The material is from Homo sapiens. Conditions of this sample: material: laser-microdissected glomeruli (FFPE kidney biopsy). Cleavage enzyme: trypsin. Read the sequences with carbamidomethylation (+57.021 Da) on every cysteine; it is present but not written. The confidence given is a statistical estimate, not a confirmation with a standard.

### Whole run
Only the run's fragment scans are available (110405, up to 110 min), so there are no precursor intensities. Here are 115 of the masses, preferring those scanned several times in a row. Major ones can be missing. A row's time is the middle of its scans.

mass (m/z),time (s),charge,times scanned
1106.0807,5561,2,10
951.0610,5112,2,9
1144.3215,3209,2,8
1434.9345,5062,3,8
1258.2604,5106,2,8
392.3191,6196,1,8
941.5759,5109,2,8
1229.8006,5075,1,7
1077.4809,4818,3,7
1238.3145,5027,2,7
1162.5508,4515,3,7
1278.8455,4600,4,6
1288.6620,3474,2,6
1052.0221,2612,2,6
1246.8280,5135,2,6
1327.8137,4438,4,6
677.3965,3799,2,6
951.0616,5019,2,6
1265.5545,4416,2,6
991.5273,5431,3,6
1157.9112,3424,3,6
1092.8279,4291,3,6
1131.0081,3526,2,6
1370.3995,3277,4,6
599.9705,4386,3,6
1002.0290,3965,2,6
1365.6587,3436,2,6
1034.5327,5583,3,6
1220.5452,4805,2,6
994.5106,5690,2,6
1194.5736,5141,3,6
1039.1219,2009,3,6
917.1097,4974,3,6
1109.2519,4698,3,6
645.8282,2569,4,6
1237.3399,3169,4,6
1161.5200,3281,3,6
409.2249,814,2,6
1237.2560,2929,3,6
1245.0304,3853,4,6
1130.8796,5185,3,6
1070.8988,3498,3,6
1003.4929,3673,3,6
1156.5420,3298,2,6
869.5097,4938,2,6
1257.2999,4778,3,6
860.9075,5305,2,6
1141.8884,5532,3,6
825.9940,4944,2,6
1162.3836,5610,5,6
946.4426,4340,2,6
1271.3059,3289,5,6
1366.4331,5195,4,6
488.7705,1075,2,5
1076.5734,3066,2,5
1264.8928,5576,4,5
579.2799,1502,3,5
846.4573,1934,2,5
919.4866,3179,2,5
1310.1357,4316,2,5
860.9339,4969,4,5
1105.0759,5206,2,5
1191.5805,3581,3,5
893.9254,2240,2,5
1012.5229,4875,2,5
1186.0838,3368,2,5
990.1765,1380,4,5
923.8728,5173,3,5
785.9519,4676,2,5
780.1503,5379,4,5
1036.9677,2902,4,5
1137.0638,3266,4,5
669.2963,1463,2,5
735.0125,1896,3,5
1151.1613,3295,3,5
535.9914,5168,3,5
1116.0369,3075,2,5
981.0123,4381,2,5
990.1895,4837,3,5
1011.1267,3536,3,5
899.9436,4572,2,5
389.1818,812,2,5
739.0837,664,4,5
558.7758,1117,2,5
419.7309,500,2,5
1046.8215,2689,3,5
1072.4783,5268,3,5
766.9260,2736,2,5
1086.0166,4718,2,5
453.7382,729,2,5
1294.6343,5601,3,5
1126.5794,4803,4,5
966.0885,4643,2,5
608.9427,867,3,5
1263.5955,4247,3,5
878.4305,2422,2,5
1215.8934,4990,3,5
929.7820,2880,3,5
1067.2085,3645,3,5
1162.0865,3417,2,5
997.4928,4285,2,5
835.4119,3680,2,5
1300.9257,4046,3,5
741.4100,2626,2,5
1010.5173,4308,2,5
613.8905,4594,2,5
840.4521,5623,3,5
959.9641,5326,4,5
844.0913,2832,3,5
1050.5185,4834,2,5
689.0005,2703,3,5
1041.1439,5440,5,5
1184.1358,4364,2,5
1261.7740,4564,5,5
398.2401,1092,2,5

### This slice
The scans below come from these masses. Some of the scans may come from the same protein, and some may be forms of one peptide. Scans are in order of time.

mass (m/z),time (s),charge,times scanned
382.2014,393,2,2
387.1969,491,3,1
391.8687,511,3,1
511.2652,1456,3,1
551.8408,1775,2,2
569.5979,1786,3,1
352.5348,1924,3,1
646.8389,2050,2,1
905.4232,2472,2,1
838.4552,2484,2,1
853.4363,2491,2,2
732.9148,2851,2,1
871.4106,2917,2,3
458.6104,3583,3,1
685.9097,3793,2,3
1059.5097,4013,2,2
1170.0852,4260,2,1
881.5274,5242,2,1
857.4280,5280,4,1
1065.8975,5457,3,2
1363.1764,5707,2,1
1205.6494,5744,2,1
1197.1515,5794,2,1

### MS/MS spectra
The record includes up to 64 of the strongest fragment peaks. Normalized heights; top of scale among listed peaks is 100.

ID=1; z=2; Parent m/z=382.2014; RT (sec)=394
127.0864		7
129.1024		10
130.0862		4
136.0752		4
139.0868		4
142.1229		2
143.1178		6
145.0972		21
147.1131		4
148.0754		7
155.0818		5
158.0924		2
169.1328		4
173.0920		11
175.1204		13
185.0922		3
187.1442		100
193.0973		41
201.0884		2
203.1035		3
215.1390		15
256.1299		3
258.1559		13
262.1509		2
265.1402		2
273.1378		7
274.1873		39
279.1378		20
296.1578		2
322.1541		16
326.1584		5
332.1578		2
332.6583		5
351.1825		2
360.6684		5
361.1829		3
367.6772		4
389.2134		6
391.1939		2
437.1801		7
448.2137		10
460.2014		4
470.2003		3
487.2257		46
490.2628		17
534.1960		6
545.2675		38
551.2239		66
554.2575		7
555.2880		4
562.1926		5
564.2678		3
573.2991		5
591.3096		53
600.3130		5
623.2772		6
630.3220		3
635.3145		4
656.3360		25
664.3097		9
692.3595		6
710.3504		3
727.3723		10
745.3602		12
Assignment: ATTTDVR [almost certain, 99%]
From: Endomucin (EMCN, Q9ULC0)
Annotated peaks: 591.3096 is y5 | 274.1873 is y2 | 145.0972 is a2 | 490.2628 is y4 | 175.1204 is y1 | 173.0920 is b2 | 389.2134 is y3 | 692.3595 is y6 | 573.2991 is y5-H2O | 155.0818 is b2-H2O | 256.1299 is b3-H2O | 296.1578 is y5++ | 158.0924 is y1-NH3

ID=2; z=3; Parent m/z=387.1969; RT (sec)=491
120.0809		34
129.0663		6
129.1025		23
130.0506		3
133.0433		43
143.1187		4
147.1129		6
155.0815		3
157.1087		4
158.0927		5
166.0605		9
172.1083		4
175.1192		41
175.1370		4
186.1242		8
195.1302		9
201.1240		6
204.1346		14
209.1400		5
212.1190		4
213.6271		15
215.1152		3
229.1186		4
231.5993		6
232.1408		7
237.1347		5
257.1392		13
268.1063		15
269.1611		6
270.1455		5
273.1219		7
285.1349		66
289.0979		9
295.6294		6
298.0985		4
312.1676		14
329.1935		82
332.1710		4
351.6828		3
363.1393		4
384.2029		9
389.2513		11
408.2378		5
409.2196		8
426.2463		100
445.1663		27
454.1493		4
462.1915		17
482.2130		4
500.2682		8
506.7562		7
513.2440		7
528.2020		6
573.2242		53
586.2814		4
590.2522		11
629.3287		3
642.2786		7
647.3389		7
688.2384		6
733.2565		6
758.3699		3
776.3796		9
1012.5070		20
Assignment: FHVEEEGKGK [almost certain, 99%]
From: Phosphoglycerate kinase 1 (PGK1, P00558)
Annotated peaks: 285.1349 is b2 | 120.0809 is imm F | 129.1025 is y1-H2O | 1012.5070 is y9 | 204.1346 is y2 | 257.1392 is a2 | 389.2513 is y4 | 195.1302 is y4++ | 776.3796 is y7 | 384.2029 is b3 | 186.1242 is y2-H2O | 513.2440 is b4 | 647.3389 is y6 | 506.7562 is y9++ | 147.1129 is y1 | 629.3287 is y6-H2O | 758.3699 is y7-H2O
Apparently also in the isolation window: FHCQCPPGR [z=3] - 175.1192 is y1 | 232.1408 is y2 | 329.1935 is y3 | 426.2463 is y4 | 445.1663 is b3 | 573.2242 is b4 | 586.2814 is y5 | 733.2565 is b5

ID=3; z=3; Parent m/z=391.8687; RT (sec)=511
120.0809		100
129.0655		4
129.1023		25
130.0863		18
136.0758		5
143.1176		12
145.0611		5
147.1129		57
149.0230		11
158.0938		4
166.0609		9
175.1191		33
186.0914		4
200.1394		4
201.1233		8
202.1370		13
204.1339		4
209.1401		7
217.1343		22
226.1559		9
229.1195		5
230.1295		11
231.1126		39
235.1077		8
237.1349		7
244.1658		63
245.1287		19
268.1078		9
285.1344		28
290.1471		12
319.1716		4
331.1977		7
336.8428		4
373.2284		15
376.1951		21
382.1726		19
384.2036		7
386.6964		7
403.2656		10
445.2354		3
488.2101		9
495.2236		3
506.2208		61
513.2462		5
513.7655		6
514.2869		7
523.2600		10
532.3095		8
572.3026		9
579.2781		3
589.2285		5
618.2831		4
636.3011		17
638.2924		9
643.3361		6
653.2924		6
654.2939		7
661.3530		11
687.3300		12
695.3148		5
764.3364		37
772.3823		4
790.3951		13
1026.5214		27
Against scan 2, this peptide measures about 14.02 Da heavier. Shared peaks include scan 2's b2, b3, b4, y1 and y2. Shifted by that mass, divided by the ion's charge: scan 2's y4 to 403.2656, y4++ to 202.1370, y6 to 661.3530, y7 to 790.3951, y9 to 1026.5214.
Assignment: FHVEEEGK[Methyl]GK [more likely than not, 80%]
From: Phosphoglycerate kinase 1 (PGK1, P00558), if the peptide is right
Annotated peaks: 120.0809 is imm F | 147.1129 is y1 | 285.1344 is b2 | 1026.5214 is y9 | 129.1023 is y1-H2O | 130.0863 is y1-NH3 | 790.3951 is y7 | 202.1370 is y4++ | 661.3530 is y6 | 403.2656 is y4 | 532.3095 is y5 | 384.2036 is b3 | 386.6964 is y7-H2O++ | 643.3361 is y6-H2O | 513.7655 is y9++ | 513.2462 is b4 | 772.3823 is y7-H2O | 204.1339 is y2 | 495.2236 is int HVEE | 445.2354 is y8++

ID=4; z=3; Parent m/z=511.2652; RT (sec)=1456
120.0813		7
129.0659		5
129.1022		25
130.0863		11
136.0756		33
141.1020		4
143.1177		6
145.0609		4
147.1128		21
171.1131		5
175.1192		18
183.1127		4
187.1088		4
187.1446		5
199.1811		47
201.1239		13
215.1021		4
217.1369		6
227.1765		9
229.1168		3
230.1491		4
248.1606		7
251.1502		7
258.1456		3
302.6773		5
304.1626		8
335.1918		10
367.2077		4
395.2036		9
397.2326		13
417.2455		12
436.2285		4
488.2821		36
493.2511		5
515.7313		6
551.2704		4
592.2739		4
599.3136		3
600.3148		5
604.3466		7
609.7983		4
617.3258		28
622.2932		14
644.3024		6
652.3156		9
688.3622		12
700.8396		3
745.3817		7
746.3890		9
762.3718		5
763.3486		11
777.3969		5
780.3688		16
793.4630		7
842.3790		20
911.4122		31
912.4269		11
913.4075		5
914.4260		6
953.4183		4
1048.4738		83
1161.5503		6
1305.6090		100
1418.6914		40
Assignment: IISGIHMQTSESTK [almost certain, 99%]
From: Platelet endothelial cell adhesion molecule (PECAM1, P16284)
Annotated peaks: 1305.6090 is y12 | 1048.4738 is y9 | 199.1811 is a2 | 1418.6914 is y13 | 911.4122 is y8 | 129.1022 is y1-H2O | 147.1128 is y1 | 780.3688 is y7 | 201.1239 is int IS | 130.0863 is y1-NH3 | 763.3486 is y7-NH3 | 335.1918 is y3 | 395.2036 is int SGIH | 652.3156 is y6 | 227.1765 is b2 | 248.1606 is y2 | 251.1502 is int IH | 1161.5503 is y10 | 143.1177 is int GI-CO | 644.3024 is y12-H2O++ | 515.7313 is y9-H2O++ | 171.1131 is int GI | 762.3718 is y7-H2O | 609.7983 is y11++ | 551.2704 is y5 | 183.1127 is int IS-H2O | 230.1491 is y2-H2O | 145.0609 is int SG | 700.8396 is y13-H2O++ | 258.1456 is int ISG

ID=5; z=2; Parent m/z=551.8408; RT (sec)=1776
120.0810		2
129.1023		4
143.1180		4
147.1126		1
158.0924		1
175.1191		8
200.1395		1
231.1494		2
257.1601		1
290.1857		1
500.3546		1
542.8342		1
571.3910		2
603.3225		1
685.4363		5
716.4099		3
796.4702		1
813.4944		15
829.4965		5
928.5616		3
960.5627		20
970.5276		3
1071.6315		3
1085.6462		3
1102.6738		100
Assignment: HPPEK[Methyl]LLVR [less likely, 30%] / HPPE[Methyl]KLLVR [less likely, 10%]
From: Heat shock 70 kDa protein 12B (HSPA12B, Q96MM6), if the peptide is right
Annotated peaks for the first candidate: 1102.6738 is parent | 175.1191 is y1 | 829.4965 is b7 | 716.4099 is b6 | 928.5616 is b8 | 542.8342 is parent-H2O++ | 500.3546 is y4 | 257.1601 is y2-NH3 | 603.3225 is b5 | 158.0924 is y1-NH3

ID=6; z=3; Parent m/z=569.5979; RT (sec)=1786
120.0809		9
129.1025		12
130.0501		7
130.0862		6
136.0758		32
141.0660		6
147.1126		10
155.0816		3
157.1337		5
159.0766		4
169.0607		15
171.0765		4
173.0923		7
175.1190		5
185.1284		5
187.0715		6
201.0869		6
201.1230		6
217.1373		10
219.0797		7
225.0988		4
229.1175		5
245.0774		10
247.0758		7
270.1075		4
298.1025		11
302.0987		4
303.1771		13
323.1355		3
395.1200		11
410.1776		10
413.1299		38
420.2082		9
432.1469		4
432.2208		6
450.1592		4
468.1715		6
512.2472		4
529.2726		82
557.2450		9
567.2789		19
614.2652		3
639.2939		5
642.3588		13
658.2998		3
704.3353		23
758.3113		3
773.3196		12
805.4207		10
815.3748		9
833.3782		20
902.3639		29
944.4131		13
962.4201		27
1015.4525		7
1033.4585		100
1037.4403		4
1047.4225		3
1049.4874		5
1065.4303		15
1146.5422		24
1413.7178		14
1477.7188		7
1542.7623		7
Assignment: HSGQFTDEYLPEQR [almost certain, 99%]
From: Nidogen-2 (NID2, Q14112)
Annotated peaks: 529.2726 is y4 | 136.0758 is imm Y | 902.3639 is b8 | 704.3353 is y11-H2O++ | 1065.4303 is b9 | 303.1771 is y2 | 642.3588 is y5 | 773.3196 is b7 | 805.4207 is y6 | 410.1776 is b4 | 120.0809 is imm F | 557.2450 is b5 | 432.2208 is y3 | 1049.4874 is y8 | 175.1190 is y1 | 512.2472 is y4-NH3 | 225.0988 is b2 | 658.2998 is b6 | 1047.4225 is b9-H2O
Apparently also in the isolation window: EGEDMIAEEHFGSEK [z=3] - 147.1126 is y1 | 187.0715 is b2 | 420.2082 is y4 | 567.2789 is y5 | 833.3782 is y7 | 962.4201 is y8 | 1033.4585 is y9 | 1146.5422 is y10

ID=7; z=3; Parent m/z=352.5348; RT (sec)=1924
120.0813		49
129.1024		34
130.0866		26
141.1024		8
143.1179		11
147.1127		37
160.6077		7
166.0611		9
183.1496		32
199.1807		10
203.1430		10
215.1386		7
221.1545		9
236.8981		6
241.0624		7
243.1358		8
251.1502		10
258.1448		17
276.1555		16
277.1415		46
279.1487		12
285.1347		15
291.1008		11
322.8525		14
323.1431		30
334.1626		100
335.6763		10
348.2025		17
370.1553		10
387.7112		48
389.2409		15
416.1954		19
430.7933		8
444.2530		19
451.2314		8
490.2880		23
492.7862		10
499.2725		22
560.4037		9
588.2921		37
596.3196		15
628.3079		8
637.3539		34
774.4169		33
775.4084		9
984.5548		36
Assignment: APIHFTIEK [almost certain, 99%]
From: Platelet endothelial cell adhesion molecule (PECAM1, P16284)
Annotated peaks: 120.0813 is imm F | 387.7112 is y6++ | 147.1127 is y1 | 984.5548 is y8 | 129.1024 is y1-H2O | 637.3539 is y5 | 774.4169 is y6 | 130.0866 is y1-NH3 | 490.2880 is y4 | 444.2530 is y7++ | 258.1448 is y2-H2O | 348.2025 is int PIH | 276.1555 is y2 | 596.3196 is int PIHFT | 389.2409 is y3 | 492.7862 is y8++ | 141.1024 is a2

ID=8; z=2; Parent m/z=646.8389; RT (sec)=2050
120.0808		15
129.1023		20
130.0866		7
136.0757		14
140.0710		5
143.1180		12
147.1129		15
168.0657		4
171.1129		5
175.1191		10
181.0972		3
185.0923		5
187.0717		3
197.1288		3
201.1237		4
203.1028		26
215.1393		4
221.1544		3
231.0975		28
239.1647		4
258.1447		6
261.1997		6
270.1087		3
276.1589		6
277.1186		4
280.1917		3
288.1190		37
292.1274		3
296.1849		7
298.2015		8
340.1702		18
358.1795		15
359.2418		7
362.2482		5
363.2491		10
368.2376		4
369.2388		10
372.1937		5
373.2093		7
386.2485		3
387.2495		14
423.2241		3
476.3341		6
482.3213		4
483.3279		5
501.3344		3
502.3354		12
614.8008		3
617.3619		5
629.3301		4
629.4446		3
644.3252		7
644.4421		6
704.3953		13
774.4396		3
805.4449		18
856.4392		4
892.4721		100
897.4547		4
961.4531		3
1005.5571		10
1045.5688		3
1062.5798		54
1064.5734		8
Assignment: TEGISTSDIITR [almost certain, 99%]
From: Choline-phosphate cytidylyltransferase A (PCYT1A, P49585) (or a close relative)
Annotated peaks: 892.4721 is y8 | 1062.5798 is y10 | 288.1190 is b3 | 231.0975 is b2 | 203.1028 is a2 | 805.4449 is y7 | 704.3953 is y6 | 143.1180 is int GI-CO | 502.3354 is y4 | 175.1191 is y1 | 1005.5571 is y9 | 258.1447 is int GIS | 617.3619 is y5 | 171.1129 is int GI | 201.1237 is int IS | 215.1393 is int IT | 270.1087 is b3-H2O | 187.0717 is int EG | 197.1288 is int IT-H2O

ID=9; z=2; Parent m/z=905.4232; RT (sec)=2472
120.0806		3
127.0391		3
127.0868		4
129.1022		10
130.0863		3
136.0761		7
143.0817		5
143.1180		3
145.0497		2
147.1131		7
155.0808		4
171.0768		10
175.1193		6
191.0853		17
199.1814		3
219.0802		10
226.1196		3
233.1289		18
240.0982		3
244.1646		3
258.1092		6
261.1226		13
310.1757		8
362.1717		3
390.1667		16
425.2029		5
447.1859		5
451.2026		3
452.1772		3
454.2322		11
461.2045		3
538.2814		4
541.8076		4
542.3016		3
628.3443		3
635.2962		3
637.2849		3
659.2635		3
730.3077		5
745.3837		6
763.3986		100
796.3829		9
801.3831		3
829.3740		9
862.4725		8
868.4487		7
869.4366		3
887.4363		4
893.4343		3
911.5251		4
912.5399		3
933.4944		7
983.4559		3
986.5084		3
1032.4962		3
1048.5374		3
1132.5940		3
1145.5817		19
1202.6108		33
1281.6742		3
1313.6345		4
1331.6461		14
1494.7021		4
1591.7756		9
Assignment: M[Oxidation]APYQ[Deamidated]GPDAVPGALDYK [almost certain, 99%]
From: Alpha-actinin-4 (ACTN4, O43707)
Annotated peaks: 763.3986 is y7 | 1202.6108 is y12 | 1145.5817 is y11 | 233.1289 is int PY-CO | 191.0853 is a2 | 390.1667 is int PYQ[Deamidated] | 1331.6461 is y13 | 261.1226 is int PY | 454.2322 is int PGALD | 219.0802 is b2 | 129.1022 is y1-H2O | 1591.7756 is y15 | 796.3829 is y15++ | 862.4725 is y8 | 310.1757 is y2 | 136.0761 is imm Y | 147.1131 is y1 | 933.4944 is y9 | 745.3837 is y7-H2O | 447.1859 is int PYQ[Deamidated]G | 425.2029 is y3 | 538.2814 is y4 | 155.0808 is b2-CH4SO | 1494.7021 is y14 | 1313.6345 is y13-H2O | 226.1196 is int PGA | 130.0863 is y1-NH3 | 461.2045 is int APYQ[Deamidated] | 659.2635 is int PYQ[Deamidated]GPD | 1048.5374 is y10

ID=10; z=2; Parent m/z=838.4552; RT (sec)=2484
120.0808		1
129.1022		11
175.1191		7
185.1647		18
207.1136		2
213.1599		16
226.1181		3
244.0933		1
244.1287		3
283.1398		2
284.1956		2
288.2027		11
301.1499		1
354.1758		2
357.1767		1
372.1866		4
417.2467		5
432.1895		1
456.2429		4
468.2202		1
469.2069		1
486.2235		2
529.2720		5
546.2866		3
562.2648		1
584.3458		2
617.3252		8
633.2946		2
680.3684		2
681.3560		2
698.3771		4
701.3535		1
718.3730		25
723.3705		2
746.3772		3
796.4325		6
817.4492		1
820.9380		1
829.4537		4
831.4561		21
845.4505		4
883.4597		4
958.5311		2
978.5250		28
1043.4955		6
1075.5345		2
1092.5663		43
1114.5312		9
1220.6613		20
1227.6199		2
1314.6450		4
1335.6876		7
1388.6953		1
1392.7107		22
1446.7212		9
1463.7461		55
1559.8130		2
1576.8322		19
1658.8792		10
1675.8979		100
Assignment: VLAGDKNFITAEELR [almost certain, 99%]
From: Alpha-actinin-4 (ACTN4, O43707)
Annotated peaks: 1675.8979 is parent | 1463.7461 is y13 | 1092.5663 is y9 | 978.5250 is y8 | 718.3730 is y6 | 1392.7107 is y12 | 831.4561 is y7 | 1220.6613 is y10 | 1576.8322 is y14 | 185.1647 is a2 | 213.1599 is b2 | 288.2027 is y2 | 1446.7212 is y13-NH3 | 617.3252 is y5 | 175.1191 is y1 | 1335.6876 is y11 | 417.2467 is y3 | 845.4505 is b8 | 698.3771 is b7 | 829.4537 is parent-H2O++ | 372.1866 is int AGDK | 456.2429 is b5 | 546.2866 is y4 | 244.1287 is int DK | 1559.8130 is y14-NH3 | 284.1956 is b3 | 1075.5345 is y9-NH3 | 681.3560 is b7-NH3 | 680.3684 is b7-H2O | 958.5311 is b9 | 723.3705 is y13-H2O++ | 301.1499 is int GDK | 357.1767 is int LAGD | 244.0933 is int AGD | 1388.6953 is b13 | 120.0808 is imm F
Apparently also in the isolation window: SFQSLACSPGLPAADR [z=2] - 529.2720 is y5 | 796.4325 is y8 | 883.4597 is y9 | 1043.4955 is y10 | 1114.5312 is y11 | 1227.6199 is y12 | 1314.6450 is y13

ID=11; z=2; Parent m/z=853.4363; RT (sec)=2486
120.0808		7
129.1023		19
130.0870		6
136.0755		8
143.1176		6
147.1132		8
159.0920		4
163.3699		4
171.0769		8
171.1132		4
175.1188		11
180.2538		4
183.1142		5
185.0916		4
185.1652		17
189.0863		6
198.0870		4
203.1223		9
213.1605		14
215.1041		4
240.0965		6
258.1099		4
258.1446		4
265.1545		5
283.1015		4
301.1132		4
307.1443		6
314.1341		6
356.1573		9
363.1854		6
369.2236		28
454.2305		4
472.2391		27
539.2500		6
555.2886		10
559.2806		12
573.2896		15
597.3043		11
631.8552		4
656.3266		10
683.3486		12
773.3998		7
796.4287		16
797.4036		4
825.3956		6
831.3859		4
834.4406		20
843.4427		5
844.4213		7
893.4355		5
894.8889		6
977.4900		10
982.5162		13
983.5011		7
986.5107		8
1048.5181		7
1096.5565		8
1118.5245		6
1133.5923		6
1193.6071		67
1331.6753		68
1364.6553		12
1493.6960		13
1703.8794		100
Assignment: LVEGNPNWLQGEPPR [almost certain, 99%]
From: Nuclear receptor-interacting protein 2 (NRIP2, Q9BQI9)
Annotated peaks: 1193.6071 is y10 | 369.2236 is y3 | 185.1652 is a2 | 796.4287 is y7 | 213.1605 is b2 | 982.5162 is y8 | 1493.6960 is y13 | 683.3486 is y6 | 1364.6553 is y12 | 597.3043 is y10++ | 175.1188 is y1 | 555.2886 is y5 | 1096.5565 is y9 | 844.4213 is parent-H2O++ | 1133.5923 is b10-H2O | 301.1132 is int EGN | 283.1015 is int EGN-H2O | 159.0920 is imm W

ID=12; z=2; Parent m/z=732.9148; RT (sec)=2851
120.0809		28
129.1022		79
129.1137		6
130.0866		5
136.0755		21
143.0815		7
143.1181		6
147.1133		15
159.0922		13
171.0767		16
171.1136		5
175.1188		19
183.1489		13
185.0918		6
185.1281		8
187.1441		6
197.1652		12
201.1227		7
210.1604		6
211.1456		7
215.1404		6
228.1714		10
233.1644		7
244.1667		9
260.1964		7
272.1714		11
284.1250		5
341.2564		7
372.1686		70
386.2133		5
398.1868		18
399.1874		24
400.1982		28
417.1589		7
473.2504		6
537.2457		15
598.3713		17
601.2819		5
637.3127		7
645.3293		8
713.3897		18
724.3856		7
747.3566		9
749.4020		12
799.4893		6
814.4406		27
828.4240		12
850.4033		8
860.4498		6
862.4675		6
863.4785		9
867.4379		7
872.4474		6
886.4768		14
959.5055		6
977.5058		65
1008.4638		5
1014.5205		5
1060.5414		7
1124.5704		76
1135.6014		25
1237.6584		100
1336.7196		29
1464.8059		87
Assignment: KVLFYTDLVNPR [almost certain, 99%]
From: Nidogen-2 (NID2, Q14112)
Annotated peaks: 1237.6584 is y10 | 1124.5704 is y9 | 977.5058 is y8 | 1336.7196 is y11 | 120.0809 is imm F | 814.4406 is y7 | 136.0755 is imm Y | 175.1188 is y1 | 713.3897 is y6 | 598.3713 is y5 | 272.1714 is y2 | 228.1714 is b2 | 211.1456 is b2-NH3 | 341.2564 is b3 | 129.1137 is imm R | 210.1604 is b2-H2O | 959.5055 is y8-H2O | 386.2133 is y3

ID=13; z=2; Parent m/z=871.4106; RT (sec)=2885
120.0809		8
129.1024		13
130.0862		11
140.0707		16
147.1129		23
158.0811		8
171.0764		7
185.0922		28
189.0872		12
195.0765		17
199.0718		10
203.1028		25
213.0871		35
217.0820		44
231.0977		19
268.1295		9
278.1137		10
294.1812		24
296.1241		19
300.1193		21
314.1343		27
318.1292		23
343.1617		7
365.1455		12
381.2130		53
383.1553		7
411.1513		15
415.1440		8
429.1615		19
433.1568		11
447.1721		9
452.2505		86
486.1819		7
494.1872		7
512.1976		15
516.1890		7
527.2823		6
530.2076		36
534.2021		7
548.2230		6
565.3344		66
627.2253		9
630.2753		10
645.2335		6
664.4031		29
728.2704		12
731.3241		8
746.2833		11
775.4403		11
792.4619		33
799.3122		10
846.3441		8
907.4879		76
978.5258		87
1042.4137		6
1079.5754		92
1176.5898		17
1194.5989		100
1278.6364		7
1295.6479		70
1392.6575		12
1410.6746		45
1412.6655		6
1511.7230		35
Assignment: ETTDTDTADQVIASFK [almost certain, 99%]
From: Alpha-actinin-4 (ACTN4, O43707)
Annotated peaks: 1194.5989 is y11 | 1079.5754 is y10 | 978.5258 is y9 | 452.2505 is y4 | 907.4879 is y8 | 1295.6479 is y12 | 565.3344 is y5 | 381.2130 is y3 | 1410.6746 is y13 | 217.0820 is int TD | 530.2076 is b5-H2O | 213.0871 is b2-H2O | 1511.7230 is y14 | 792.4619 is y7 | 664.4031 is y6 | 314.1343 is b3-H2O | 203.1028 is a2 | 294.1812 is y2 | 147.1129 is y1 | 318.1292 is int TTD | 300.1193 is int TTD-H2O | 231.0977 is b2 | 429.1615 is b4-H2O | 1176.5898 is y11-H2O | 129.1024 is y1-H2O | 1392.6575 is y13-H2O | 189.0872 is int TD-CO | 433.1568 is int TDTD | 775.4403 is y7-NH3 | 130.0862 is y1-NH3 | 746.2833 is b7-H2O | 199.0718 is int TD-H2O | 447.1721 is b4 | 120.0809 is imm F | 343.1617 is int DQV | 645.2335 is b6-H2O | 548.2230 is b5

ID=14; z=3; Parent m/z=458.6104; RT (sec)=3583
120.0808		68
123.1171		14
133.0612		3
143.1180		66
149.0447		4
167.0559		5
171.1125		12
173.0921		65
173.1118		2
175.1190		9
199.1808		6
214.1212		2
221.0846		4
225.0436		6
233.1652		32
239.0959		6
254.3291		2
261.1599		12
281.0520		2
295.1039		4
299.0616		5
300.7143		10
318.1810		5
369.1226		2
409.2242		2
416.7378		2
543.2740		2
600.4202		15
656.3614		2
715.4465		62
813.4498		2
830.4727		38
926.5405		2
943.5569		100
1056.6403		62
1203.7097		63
Assignment: GLFIIDDK[Methyl]GILR [highly likely, 85%]
From: Peroxiredoxin-1 (PRDX1, Q06830) (or a close relative)
Annotated peaks: 943.5569 is y8 | 120.0808 is imm F | 143.1180 is a2 | 1203.7097 is y10 | 715.4465 is y6 | 1056.6403 is y9 | 830.4727 is y7 | 233.1652 is int LF-CO | 600.4202 is y5 | 261.1599 is int LF | 171.1125 is b2 | 300.7143 is y5++ | 175.1190 is y1 | 318.1810 is b3 | 813.4498 is y7-NH3

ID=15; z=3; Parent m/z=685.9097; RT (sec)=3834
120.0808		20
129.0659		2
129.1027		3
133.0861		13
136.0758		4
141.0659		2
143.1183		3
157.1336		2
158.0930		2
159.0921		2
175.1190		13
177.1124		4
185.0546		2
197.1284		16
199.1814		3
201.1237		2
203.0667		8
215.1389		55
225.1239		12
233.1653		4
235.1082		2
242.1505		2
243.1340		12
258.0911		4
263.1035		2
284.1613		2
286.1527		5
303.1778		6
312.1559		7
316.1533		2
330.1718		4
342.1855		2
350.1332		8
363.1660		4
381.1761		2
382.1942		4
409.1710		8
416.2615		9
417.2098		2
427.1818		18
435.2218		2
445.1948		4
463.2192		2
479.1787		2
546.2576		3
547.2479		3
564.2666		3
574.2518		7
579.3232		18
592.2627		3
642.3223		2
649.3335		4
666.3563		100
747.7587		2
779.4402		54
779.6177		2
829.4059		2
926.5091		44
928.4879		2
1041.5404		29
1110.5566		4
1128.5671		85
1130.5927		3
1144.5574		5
Assignment: unassigned
Seems to contain ions of: ELSDFISYLQR [z=2] - 175.1190 is y1 | 243.1340 is b2 | 303.1778 is y2 | 416.2615 is y3 | 445.1948 is b4 | 579.3232 is y4 | 592.2627 is b5 | 666.3563 is y5 | 779.4402 is y6 | 926.5091 is y7 | 1041.5404 is y8 | 1128.5671 is y9

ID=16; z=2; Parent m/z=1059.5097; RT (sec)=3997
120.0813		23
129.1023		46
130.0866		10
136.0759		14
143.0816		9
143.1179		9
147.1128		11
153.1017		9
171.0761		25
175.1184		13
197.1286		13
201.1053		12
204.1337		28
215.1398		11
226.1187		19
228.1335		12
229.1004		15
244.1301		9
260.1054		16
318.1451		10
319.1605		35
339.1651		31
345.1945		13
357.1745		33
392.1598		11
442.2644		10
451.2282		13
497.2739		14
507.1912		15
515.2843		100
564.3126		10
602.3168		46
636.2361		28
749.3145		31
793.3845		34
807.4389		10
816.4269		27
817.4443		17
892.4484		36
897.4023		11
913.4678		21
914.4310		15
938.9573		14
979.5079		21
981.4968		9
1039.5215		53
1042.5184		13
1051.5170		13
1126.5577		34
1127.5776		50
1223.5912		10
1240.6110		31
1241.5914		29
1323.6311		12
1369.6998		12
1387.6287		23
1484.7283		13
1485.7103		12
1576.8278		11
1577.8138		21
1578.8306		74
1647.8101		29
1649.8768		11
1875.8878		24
Assignment: DKPMYDEIFYTLSPVDGK [highly likely, 90%]
From: EH domain-containing protein 3 (EHD3, Q9NZN3)
Annotated peaks: 515.2843 is y5 | 602.3168 is y6 | 129.1023 is y1-H2O | 319.1605 is y3 | 1126.5577 is y10 | 749.3145 is int PMYDEI | 636.2361 is int PMYDE | 204.1337 is y2 | 120.0813 is imm F | 979.5079 is y9 | 226.1187 is b2-H2O | 507.1912 is int PMYD | 136.0759 is imm Y | 497.2739 is y5-H2O | 147.1128 is y1 | 130.0866 is y1-NH3 | 244.1301 is b2

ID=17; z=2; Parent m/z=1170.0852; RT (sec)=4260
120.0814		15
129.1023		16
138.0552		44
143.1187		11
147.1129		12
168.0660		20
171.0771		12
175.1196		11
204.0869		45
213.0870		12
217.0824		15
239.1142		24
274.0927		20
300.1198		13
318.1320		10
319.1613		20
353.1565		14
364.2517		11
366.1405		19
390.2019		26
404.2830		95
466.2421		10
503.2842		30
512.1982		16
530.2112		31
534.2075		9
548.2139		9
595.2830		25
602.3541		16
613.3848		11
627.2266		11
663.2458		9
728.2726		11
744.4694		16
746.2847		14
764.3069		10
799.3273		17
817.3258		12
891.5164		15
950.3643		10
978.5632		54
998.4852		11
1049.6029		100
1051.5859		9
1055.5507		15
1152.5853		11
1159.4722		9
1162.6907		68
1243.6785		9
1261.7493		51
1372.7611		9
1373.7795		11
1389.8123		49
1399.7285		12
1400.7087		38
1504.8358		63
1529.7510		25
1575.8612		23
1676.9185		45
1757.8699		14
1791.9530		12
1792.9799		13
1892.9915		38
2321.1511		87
Relative to scan 13, this peptide measures about 597.35 Da heavier. Recurring here: scan 13's b5 and y1. Shifted by that mass: scan 13's y2 to 891.5164 (y8 here), y3 to 978.5632 (y9 here), y4 to 1049.6029 (y10 here), y5 to 1162.6907 (y11 here), y6 to 1261.7493 (y12 here).
Assignment: ETTDTDTADQVIASFK[Methyl]VLAGDK [highly likely, 90%]
From: Alpha-actinin-4 (ACTN4, O43707)
Annotated peaks: 1049.6029 is y10 | 1162.6907 is y11 | 1504.8358 is y14 | 978.5632 is y9 | 1261.7493 is y12 | 1389.8123 is y13 | 1676.9185 is y16 | 1892.9915 is y18 | 530.2112 is b5-H2O | 503.2842 is y5 | 390.2019 is y4 | 1575.8612 is y15 | 319.1613 is y3 | 744.4694 is y7 | 129.1023 is y1-H2O | 602.3541 is y6 | 217.0824 is int TD | 120.0814 is imm F | 891.5164 is y8 | 746.2847 is b7-H2O | 300.1198 is int TTD-H2O | 1791.9530 is y17 | 817.3258 is b8-H2O | 147.1129 is y1 | 213.0870 is b2-H2O | 764.3069 is b7 | 950.3643 is b9 | 318.1320 is int TTD | 1372.7611 is y13-NH3 | 1159.4722 is b11-H2O | 663.2458 is b6 | 548.2139 is b5

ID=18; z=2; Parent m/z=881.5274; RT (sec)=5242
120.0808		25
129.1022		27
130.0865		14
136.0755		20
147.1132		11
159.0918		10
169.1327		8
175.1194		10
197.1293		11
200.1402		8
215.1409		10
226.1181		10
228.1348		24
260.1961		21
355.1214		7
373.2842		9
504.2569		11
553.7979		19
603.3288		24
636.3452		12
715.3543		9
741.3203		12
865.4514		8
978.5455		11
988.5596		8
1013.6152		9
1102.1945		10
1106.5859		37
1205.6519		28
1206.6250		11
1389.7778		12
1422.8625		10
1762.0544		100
Assignment: K[Formyl]ALTGHLEEVVLALLK [more likely than not, 75%] / KALT[Formyl]GHLEEVVLALLK [less likely, 10%]
From: Annexin A1 (ANXA1, P04083)
Annotated peaks for the first candidate: 1762.0544 is parent | 1106.5859 is b10 | 1205.6519 is b11 | 129.1022 is a1 | 603.3288 is b11++ | 228.1348 is b2 | 260.1961 is y2 | 553.7979 is b10++ | 130.0865 is y1-NH3 | 1389.7778 is b13 | 636.3452 is b6 | 197.1293 is int LT-H2O | 504.2569 is b9++ | 147.1132 is y1 | 215.1409 is int LT | 1013.6152 is y9 | 373.2842 is y3 | 200.1402 is a2

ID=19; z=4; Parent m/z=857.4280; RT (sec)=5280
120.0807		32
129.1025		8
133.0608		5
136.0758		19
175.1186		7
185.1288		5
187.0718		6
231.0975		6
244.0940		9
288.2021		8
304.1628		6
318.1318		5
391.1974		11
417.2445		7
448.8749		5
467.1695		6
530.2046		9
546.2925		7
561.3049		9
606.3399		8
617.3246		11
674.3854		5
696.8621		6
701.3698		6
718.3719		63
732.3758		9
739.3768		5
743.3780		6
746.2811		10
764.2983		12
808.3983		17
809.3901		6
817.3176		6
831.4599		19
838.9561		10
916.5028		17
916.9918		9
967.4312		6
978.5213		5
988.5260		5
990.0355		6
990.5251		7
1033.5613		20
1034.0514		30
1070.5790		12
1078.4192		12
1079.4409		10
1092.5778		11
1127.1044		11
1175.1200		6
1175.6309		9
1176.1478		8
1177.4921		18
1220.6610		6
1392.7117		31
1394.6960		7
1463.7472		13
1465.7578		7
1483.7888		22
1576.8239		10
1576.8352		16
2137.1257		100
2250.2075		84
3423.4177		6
Against scan 13, the neutral mass is about 1684.88 Da heavier. The peaks in common include that scan's b2. Shifted by that mass: scan 13's y4 to 2137.1257 (y19 here), y5 to 2250.2075 (y20 here).
Assignment: ETTDTDTADQVIASFK[Formyl]VLAGDKNFITAEELR [highly likely, 90%]
From: Alpha-actinin-4 (ACTN4, O43707)
Annotated peaks: 2137.1257 is y19 | 2250.2075 is y20 | 718.3719 is y6 | 120.0807 is imm F | 1392.7117 is y12 | 1033.5613 is y18++ | 831.4599 is y7 | 1177.4921 is b11 | 916.5028 is y16++ | 1576.8352 is y14 | 1463.7472 is y13 | 764.2983 is b7 | 1078.4192 is b10 | 617.3246 is y5 | 391.1974 is int SFK[Formyl] | 1092.5778 is y9 | 746.2811 is b7-H2O | 244.0940 is int DQ | 530.2046 is b5-H2O | 732.3758 is y13++ | 288.2021 is y2 | 175.1186 is y1 | 417.2445 is y3 | 546.2925 is y4 | 231.0975 is b2 | 187.0718 is int AD | 1220.6610 is y10 | 304.1628 is int FK[Formyl] | 990.0355 is y17++ | 817.3176 is b8-H2O | 696.8621 is y12++ | 318.1318 is int TTD | 978.5213 is y8 | 185.1288 is int IA

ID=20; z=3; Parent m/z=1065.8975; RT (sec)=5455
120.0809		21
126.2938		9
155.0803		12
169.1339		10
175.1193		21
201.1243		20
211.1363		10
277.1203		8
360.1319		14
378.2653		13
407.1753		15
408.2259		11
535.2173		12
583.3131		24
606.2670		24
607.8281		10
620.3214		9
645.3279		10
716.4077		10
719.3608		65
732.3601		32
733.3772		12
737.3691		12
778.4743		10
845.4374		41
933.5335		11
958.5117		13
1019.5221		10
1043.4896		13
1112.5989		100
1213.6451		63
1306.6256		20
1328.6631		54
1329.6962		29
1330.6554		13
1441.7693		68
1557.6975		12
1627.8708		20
Assignment: FVCAQLPNPVLESISVIDTPGILSGEK[Formyl]QR [about even, 40%]
From: EH domain-containing protein 3 (EHD3, Q9NZN3), if the peptide is right
Annotated peaks: 1112.5989 is y10 | 1441.7693 is y13 | 719.3608 is b6 | 1213.6451 is y11 | 1328.6631 is y12 | 845.4374 is y7 | 732.3601 is y6 | 606.2670 is b5 | 120.0809 is imm F | 175.1193 is y1 | 201.1243 is int SI | 1627.8708 is y15 | 407.1753 is b3 | 360.1319 is int CAQ | 958.5117 is y8 | 155.0803 is int PG | 645.3279 is y5

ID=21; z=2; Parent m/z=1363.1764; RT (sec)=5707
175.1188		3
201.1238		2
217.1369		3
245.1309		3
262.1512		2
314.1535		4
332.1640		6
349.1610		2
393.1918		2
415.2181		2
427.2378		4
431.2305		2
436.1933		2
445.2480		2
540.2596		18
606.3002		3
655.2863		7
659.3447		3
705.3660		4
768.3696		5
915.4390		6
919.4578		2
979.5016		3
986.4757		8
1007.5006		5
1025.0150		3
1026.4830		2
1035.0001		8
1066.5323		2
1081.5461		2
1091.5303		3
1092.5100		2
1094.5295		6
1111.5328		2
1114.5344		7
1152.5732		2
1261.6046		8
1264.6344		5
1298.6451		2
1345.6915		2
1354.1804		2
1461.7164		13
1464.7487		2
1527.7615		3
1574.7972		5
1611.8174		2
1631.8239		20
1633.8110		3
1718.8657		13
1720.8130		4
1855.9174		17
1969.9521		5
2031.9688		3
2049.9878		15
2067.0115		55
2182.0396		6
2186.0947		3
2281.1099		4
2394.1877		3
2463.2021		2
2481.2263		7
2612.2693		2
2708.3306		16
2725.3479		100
Assignment: IMSLVDPNHSGLVTFQAFIDFMSR [almost certain, 99%]
From: Alpha-actinin-4 (ACTN4, O43707)
Annotated peaks: 2725.3479 is parent | 2067.0115 is y18 | 1631.8239 is y14 | 540.2596 is y4 | 1855.9174 is y16 | 2049.9878 is y18-NH3 | 1461.7164 is y12 | 1718.8657 is y15 | 1261.6046 is y10 | 986.4757 is y8 | 1114.5344 is y9 | 2481.2263 is y22 | 655.2863 is y5 | 2182.0396 is y19 | 332.1640 is b3 | 915.4390 is y7 | 1094.5295 is b10 | 1007.5006 is b9 | 1264.6344 is b12 | 1969.9521 is y17 | 1574.7972 is y13 | 768.3696 is y6 | 2281.1099 is y20 | 314.1535 is b3-H2O | 427.2378 is b4-H2O | 979.5016 is b18++ | 245.1309 is b2 | 175.1188 is y1 | 606.3002 is int PNHSGL | 2186.0947 is b20 | 1091.5303 is y19++ | 659.3447 is b6 | 217.1369 is a2 | 2394.1877 is y21 | 1611.8174 is b15 | 436.1933 is int PNHS | 2612.2693 is y23 | 1354.1804 is parent-H2O++ | 2463.2021 is y22-H2O | 201.1238 is int SL | 349.1610 is int PNH | 415.2181 is int SLVD | 262.1512 is y2 | 919.4578 is y16-H2O++ | 445.2480 is b4 | 1345.6915 is b13-H2O | 393.1918 is y3 | 1464.7487 is b14 | 1066.5323 is a10 | 431.2305 is int MSLV

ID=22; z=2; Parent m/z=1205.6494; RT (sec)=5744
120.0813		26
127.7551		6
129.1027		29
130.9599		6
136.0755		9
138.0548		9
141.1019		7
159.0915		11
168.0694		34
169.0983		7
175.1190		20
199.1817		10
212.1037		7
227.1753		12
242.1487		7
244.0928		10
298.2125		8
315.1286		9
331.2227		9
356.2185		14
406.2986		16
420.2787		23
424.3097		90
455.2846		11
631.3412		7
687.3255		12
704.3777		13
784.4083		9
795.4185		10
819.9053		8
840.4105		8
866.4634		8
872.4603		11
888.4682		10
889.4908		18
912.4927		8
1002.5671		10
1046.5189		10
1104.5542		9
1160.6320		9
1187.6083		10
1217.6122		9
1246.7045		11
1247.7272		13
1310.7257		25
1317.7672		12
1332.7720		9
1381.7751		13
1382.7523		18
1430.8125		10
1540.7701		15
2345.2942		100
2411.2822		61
Assignment: LLEVVDDMLAHDIAQLM[Oxidation]VLVR at M+1 [highly likely, 85%]
From: EH domain-containing protein 3 (EHD3, Q9NZN3)
Annotated peaks: 1310.7257 is y11 | 175.1190 is y1 | 356.2185 is b3 | 1381.7751 is y12 | 227.1753 is b2 | 1317.7672 is y12-CH4SO | 455.2846 is b4 | 199.1817 is a2 | 784.4083 is b7

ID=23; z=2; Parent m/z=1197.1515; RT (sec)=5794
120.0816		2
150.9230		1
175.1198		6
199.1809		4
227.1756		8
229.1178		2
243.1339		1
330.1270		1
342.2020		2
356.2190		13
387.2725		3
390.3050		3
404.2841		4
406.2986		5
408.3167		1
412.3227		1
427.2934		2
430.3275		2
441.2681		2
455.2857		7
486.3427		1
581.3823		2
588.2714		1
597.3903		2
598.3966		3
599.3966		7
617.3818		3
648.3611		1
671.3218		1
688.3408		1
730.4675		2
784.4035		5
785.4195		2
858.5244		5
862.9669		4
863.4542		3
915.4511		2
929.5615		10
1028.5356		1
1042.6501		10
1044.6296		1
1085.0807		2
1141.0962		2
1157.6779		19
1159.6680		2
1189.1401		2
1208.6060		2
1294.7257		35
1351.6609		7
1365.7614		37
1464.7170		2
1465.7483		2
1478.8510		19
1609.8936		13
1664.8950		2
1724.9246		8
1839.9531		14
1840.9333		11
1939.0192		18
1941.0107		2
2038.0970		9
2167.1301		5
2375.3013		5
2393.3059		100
Assignment: LLEVVDDMLAHDIAQLMVLVR [almost certain, 99%]
From: EH domain-containing protein 3 (EHD3, Q9NZN3)
Annotated peaks: 2393.3059 is parent | 1365.7614 is y12 | 1294.7257 is y11 | 1157.6779 is y10 | 1478.8510 is y13 | 1939.0192 is y17 | 1839.9531 is y16 | 356.2190 is b3 | 1609.8936 is y14 | 1042.6501 is y9 | 929.5615 is y8 | 2038.0970 is y18 | 227.1756 is b2 | 1724.9246 is y15 | 1351.6609 is b12 | 455.2857 is b4 | 175.1198 is y1 | 858.5244 is y7 | 784.4035 is b7 | 2167.1301 is y19 | 199.1809 is a2 | 862.9669 is y15++ | 617.3818 is y5 | 387.2725 is y3 | 342.2020 is int LEV | 915.4511 is b8 | 730.4675 is y6 | 229.1178 is int EV | 427.2934 is a4 | 486.3427 is y4 | 243.1339 is int LE | 1028.5356 is b9

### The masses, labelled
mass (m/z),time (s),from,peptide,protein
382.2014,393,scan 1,ATTTDVR,EMCN
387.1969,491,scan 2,FHVEEEGKGK,PGK1
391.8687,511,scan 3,FHVEEEGK[Methyl]GK (uncertain),"PGK1, if the peptide is right"
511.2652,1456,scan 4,IISGIHMQTSESTK,PECAM1
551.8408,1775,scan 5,HPPEK[Methyl]LLVR (only a guess),"HSPA12B, if the peptide is right"
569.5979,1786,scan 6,HSGQFTDEYLPEQR,NID2
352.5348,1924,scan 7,APIHFTIEK,PECAM1
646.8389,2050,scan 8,TEGISTSDIITR,PCYT1A (or a close relative)
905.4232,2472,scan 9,M[Oxidation]APYQ[Deamidated]GPDAVPGALDYK,ACTN4
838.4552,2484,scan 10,VLAGDKNFITAEELR,ACTN4
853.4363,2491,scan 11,LVEGNPNWLQGEPPR,NRIP2
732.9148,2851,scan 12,KVLFYTDLVNPR,NID2
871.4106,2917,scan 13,ETTDTDTADQVIASFK,ACTN4
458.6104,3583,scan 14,GLFIIDDK[Methyl]GILR,PRDX1 (or a close relative)
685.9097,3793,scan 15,no label,-
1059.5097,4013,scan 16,DKPMYDEIFYTLSPVDGK,EHD3
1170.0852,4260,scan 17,ETTDTDTADQVIASFK[Methyl]VLAGDK,ACTN4
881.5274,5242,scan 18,K[Formyl]ALTGHLEEVVLALLK (site uncertain),ANXA1
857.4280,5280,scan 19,ETTDTDTADQVIASFK[Formyl]VLAGDKNFITAEELR,ACTN4
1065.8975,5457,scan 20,FVCAQLPNPVLESISVIDTPGILSGEK[Formyl]QR (only a guess),"EHD3, if the peptide is right"
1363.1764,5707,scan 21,IMSLVDPNHSGLVTFQAFIDFMSR,ACTN4
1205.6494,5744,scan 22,LLEVVDDMLAHDIAQLM[Oxidation]VLVR at M+1,EHD3
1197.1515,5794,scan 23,LLEVVDDMLAHDIAQLMVLVR,EHD3

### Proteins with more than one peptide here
- Scans 4 and 7: 2 peptides of Platelet endothelial cell adhesion molecule (PECAM1, P16284). These scans cover residues 159-167 and 210-223 of its 738 residues.
- Scans 6 and 12: 2 peptides of Nidogen-2 (NID2, Q14112). These scans cover residues 1221-1232 and 1344-1357 of its 1375 residues.
- Scans 9, 10, 13, 17, 19 and 21: 6 peptides of Alpha-actinin-4 (ACTN4, O43707). These scans cover residues 814-868 and 883-899 of its 911 residues.
- Scans 16, 22 and 23: 2 peptides of EH domain-containing protein 3 (EHD3, Q9NZN3). These scans cover residues 378-398 and 444-461 of its 535 residues. Scan 20 may belong here too.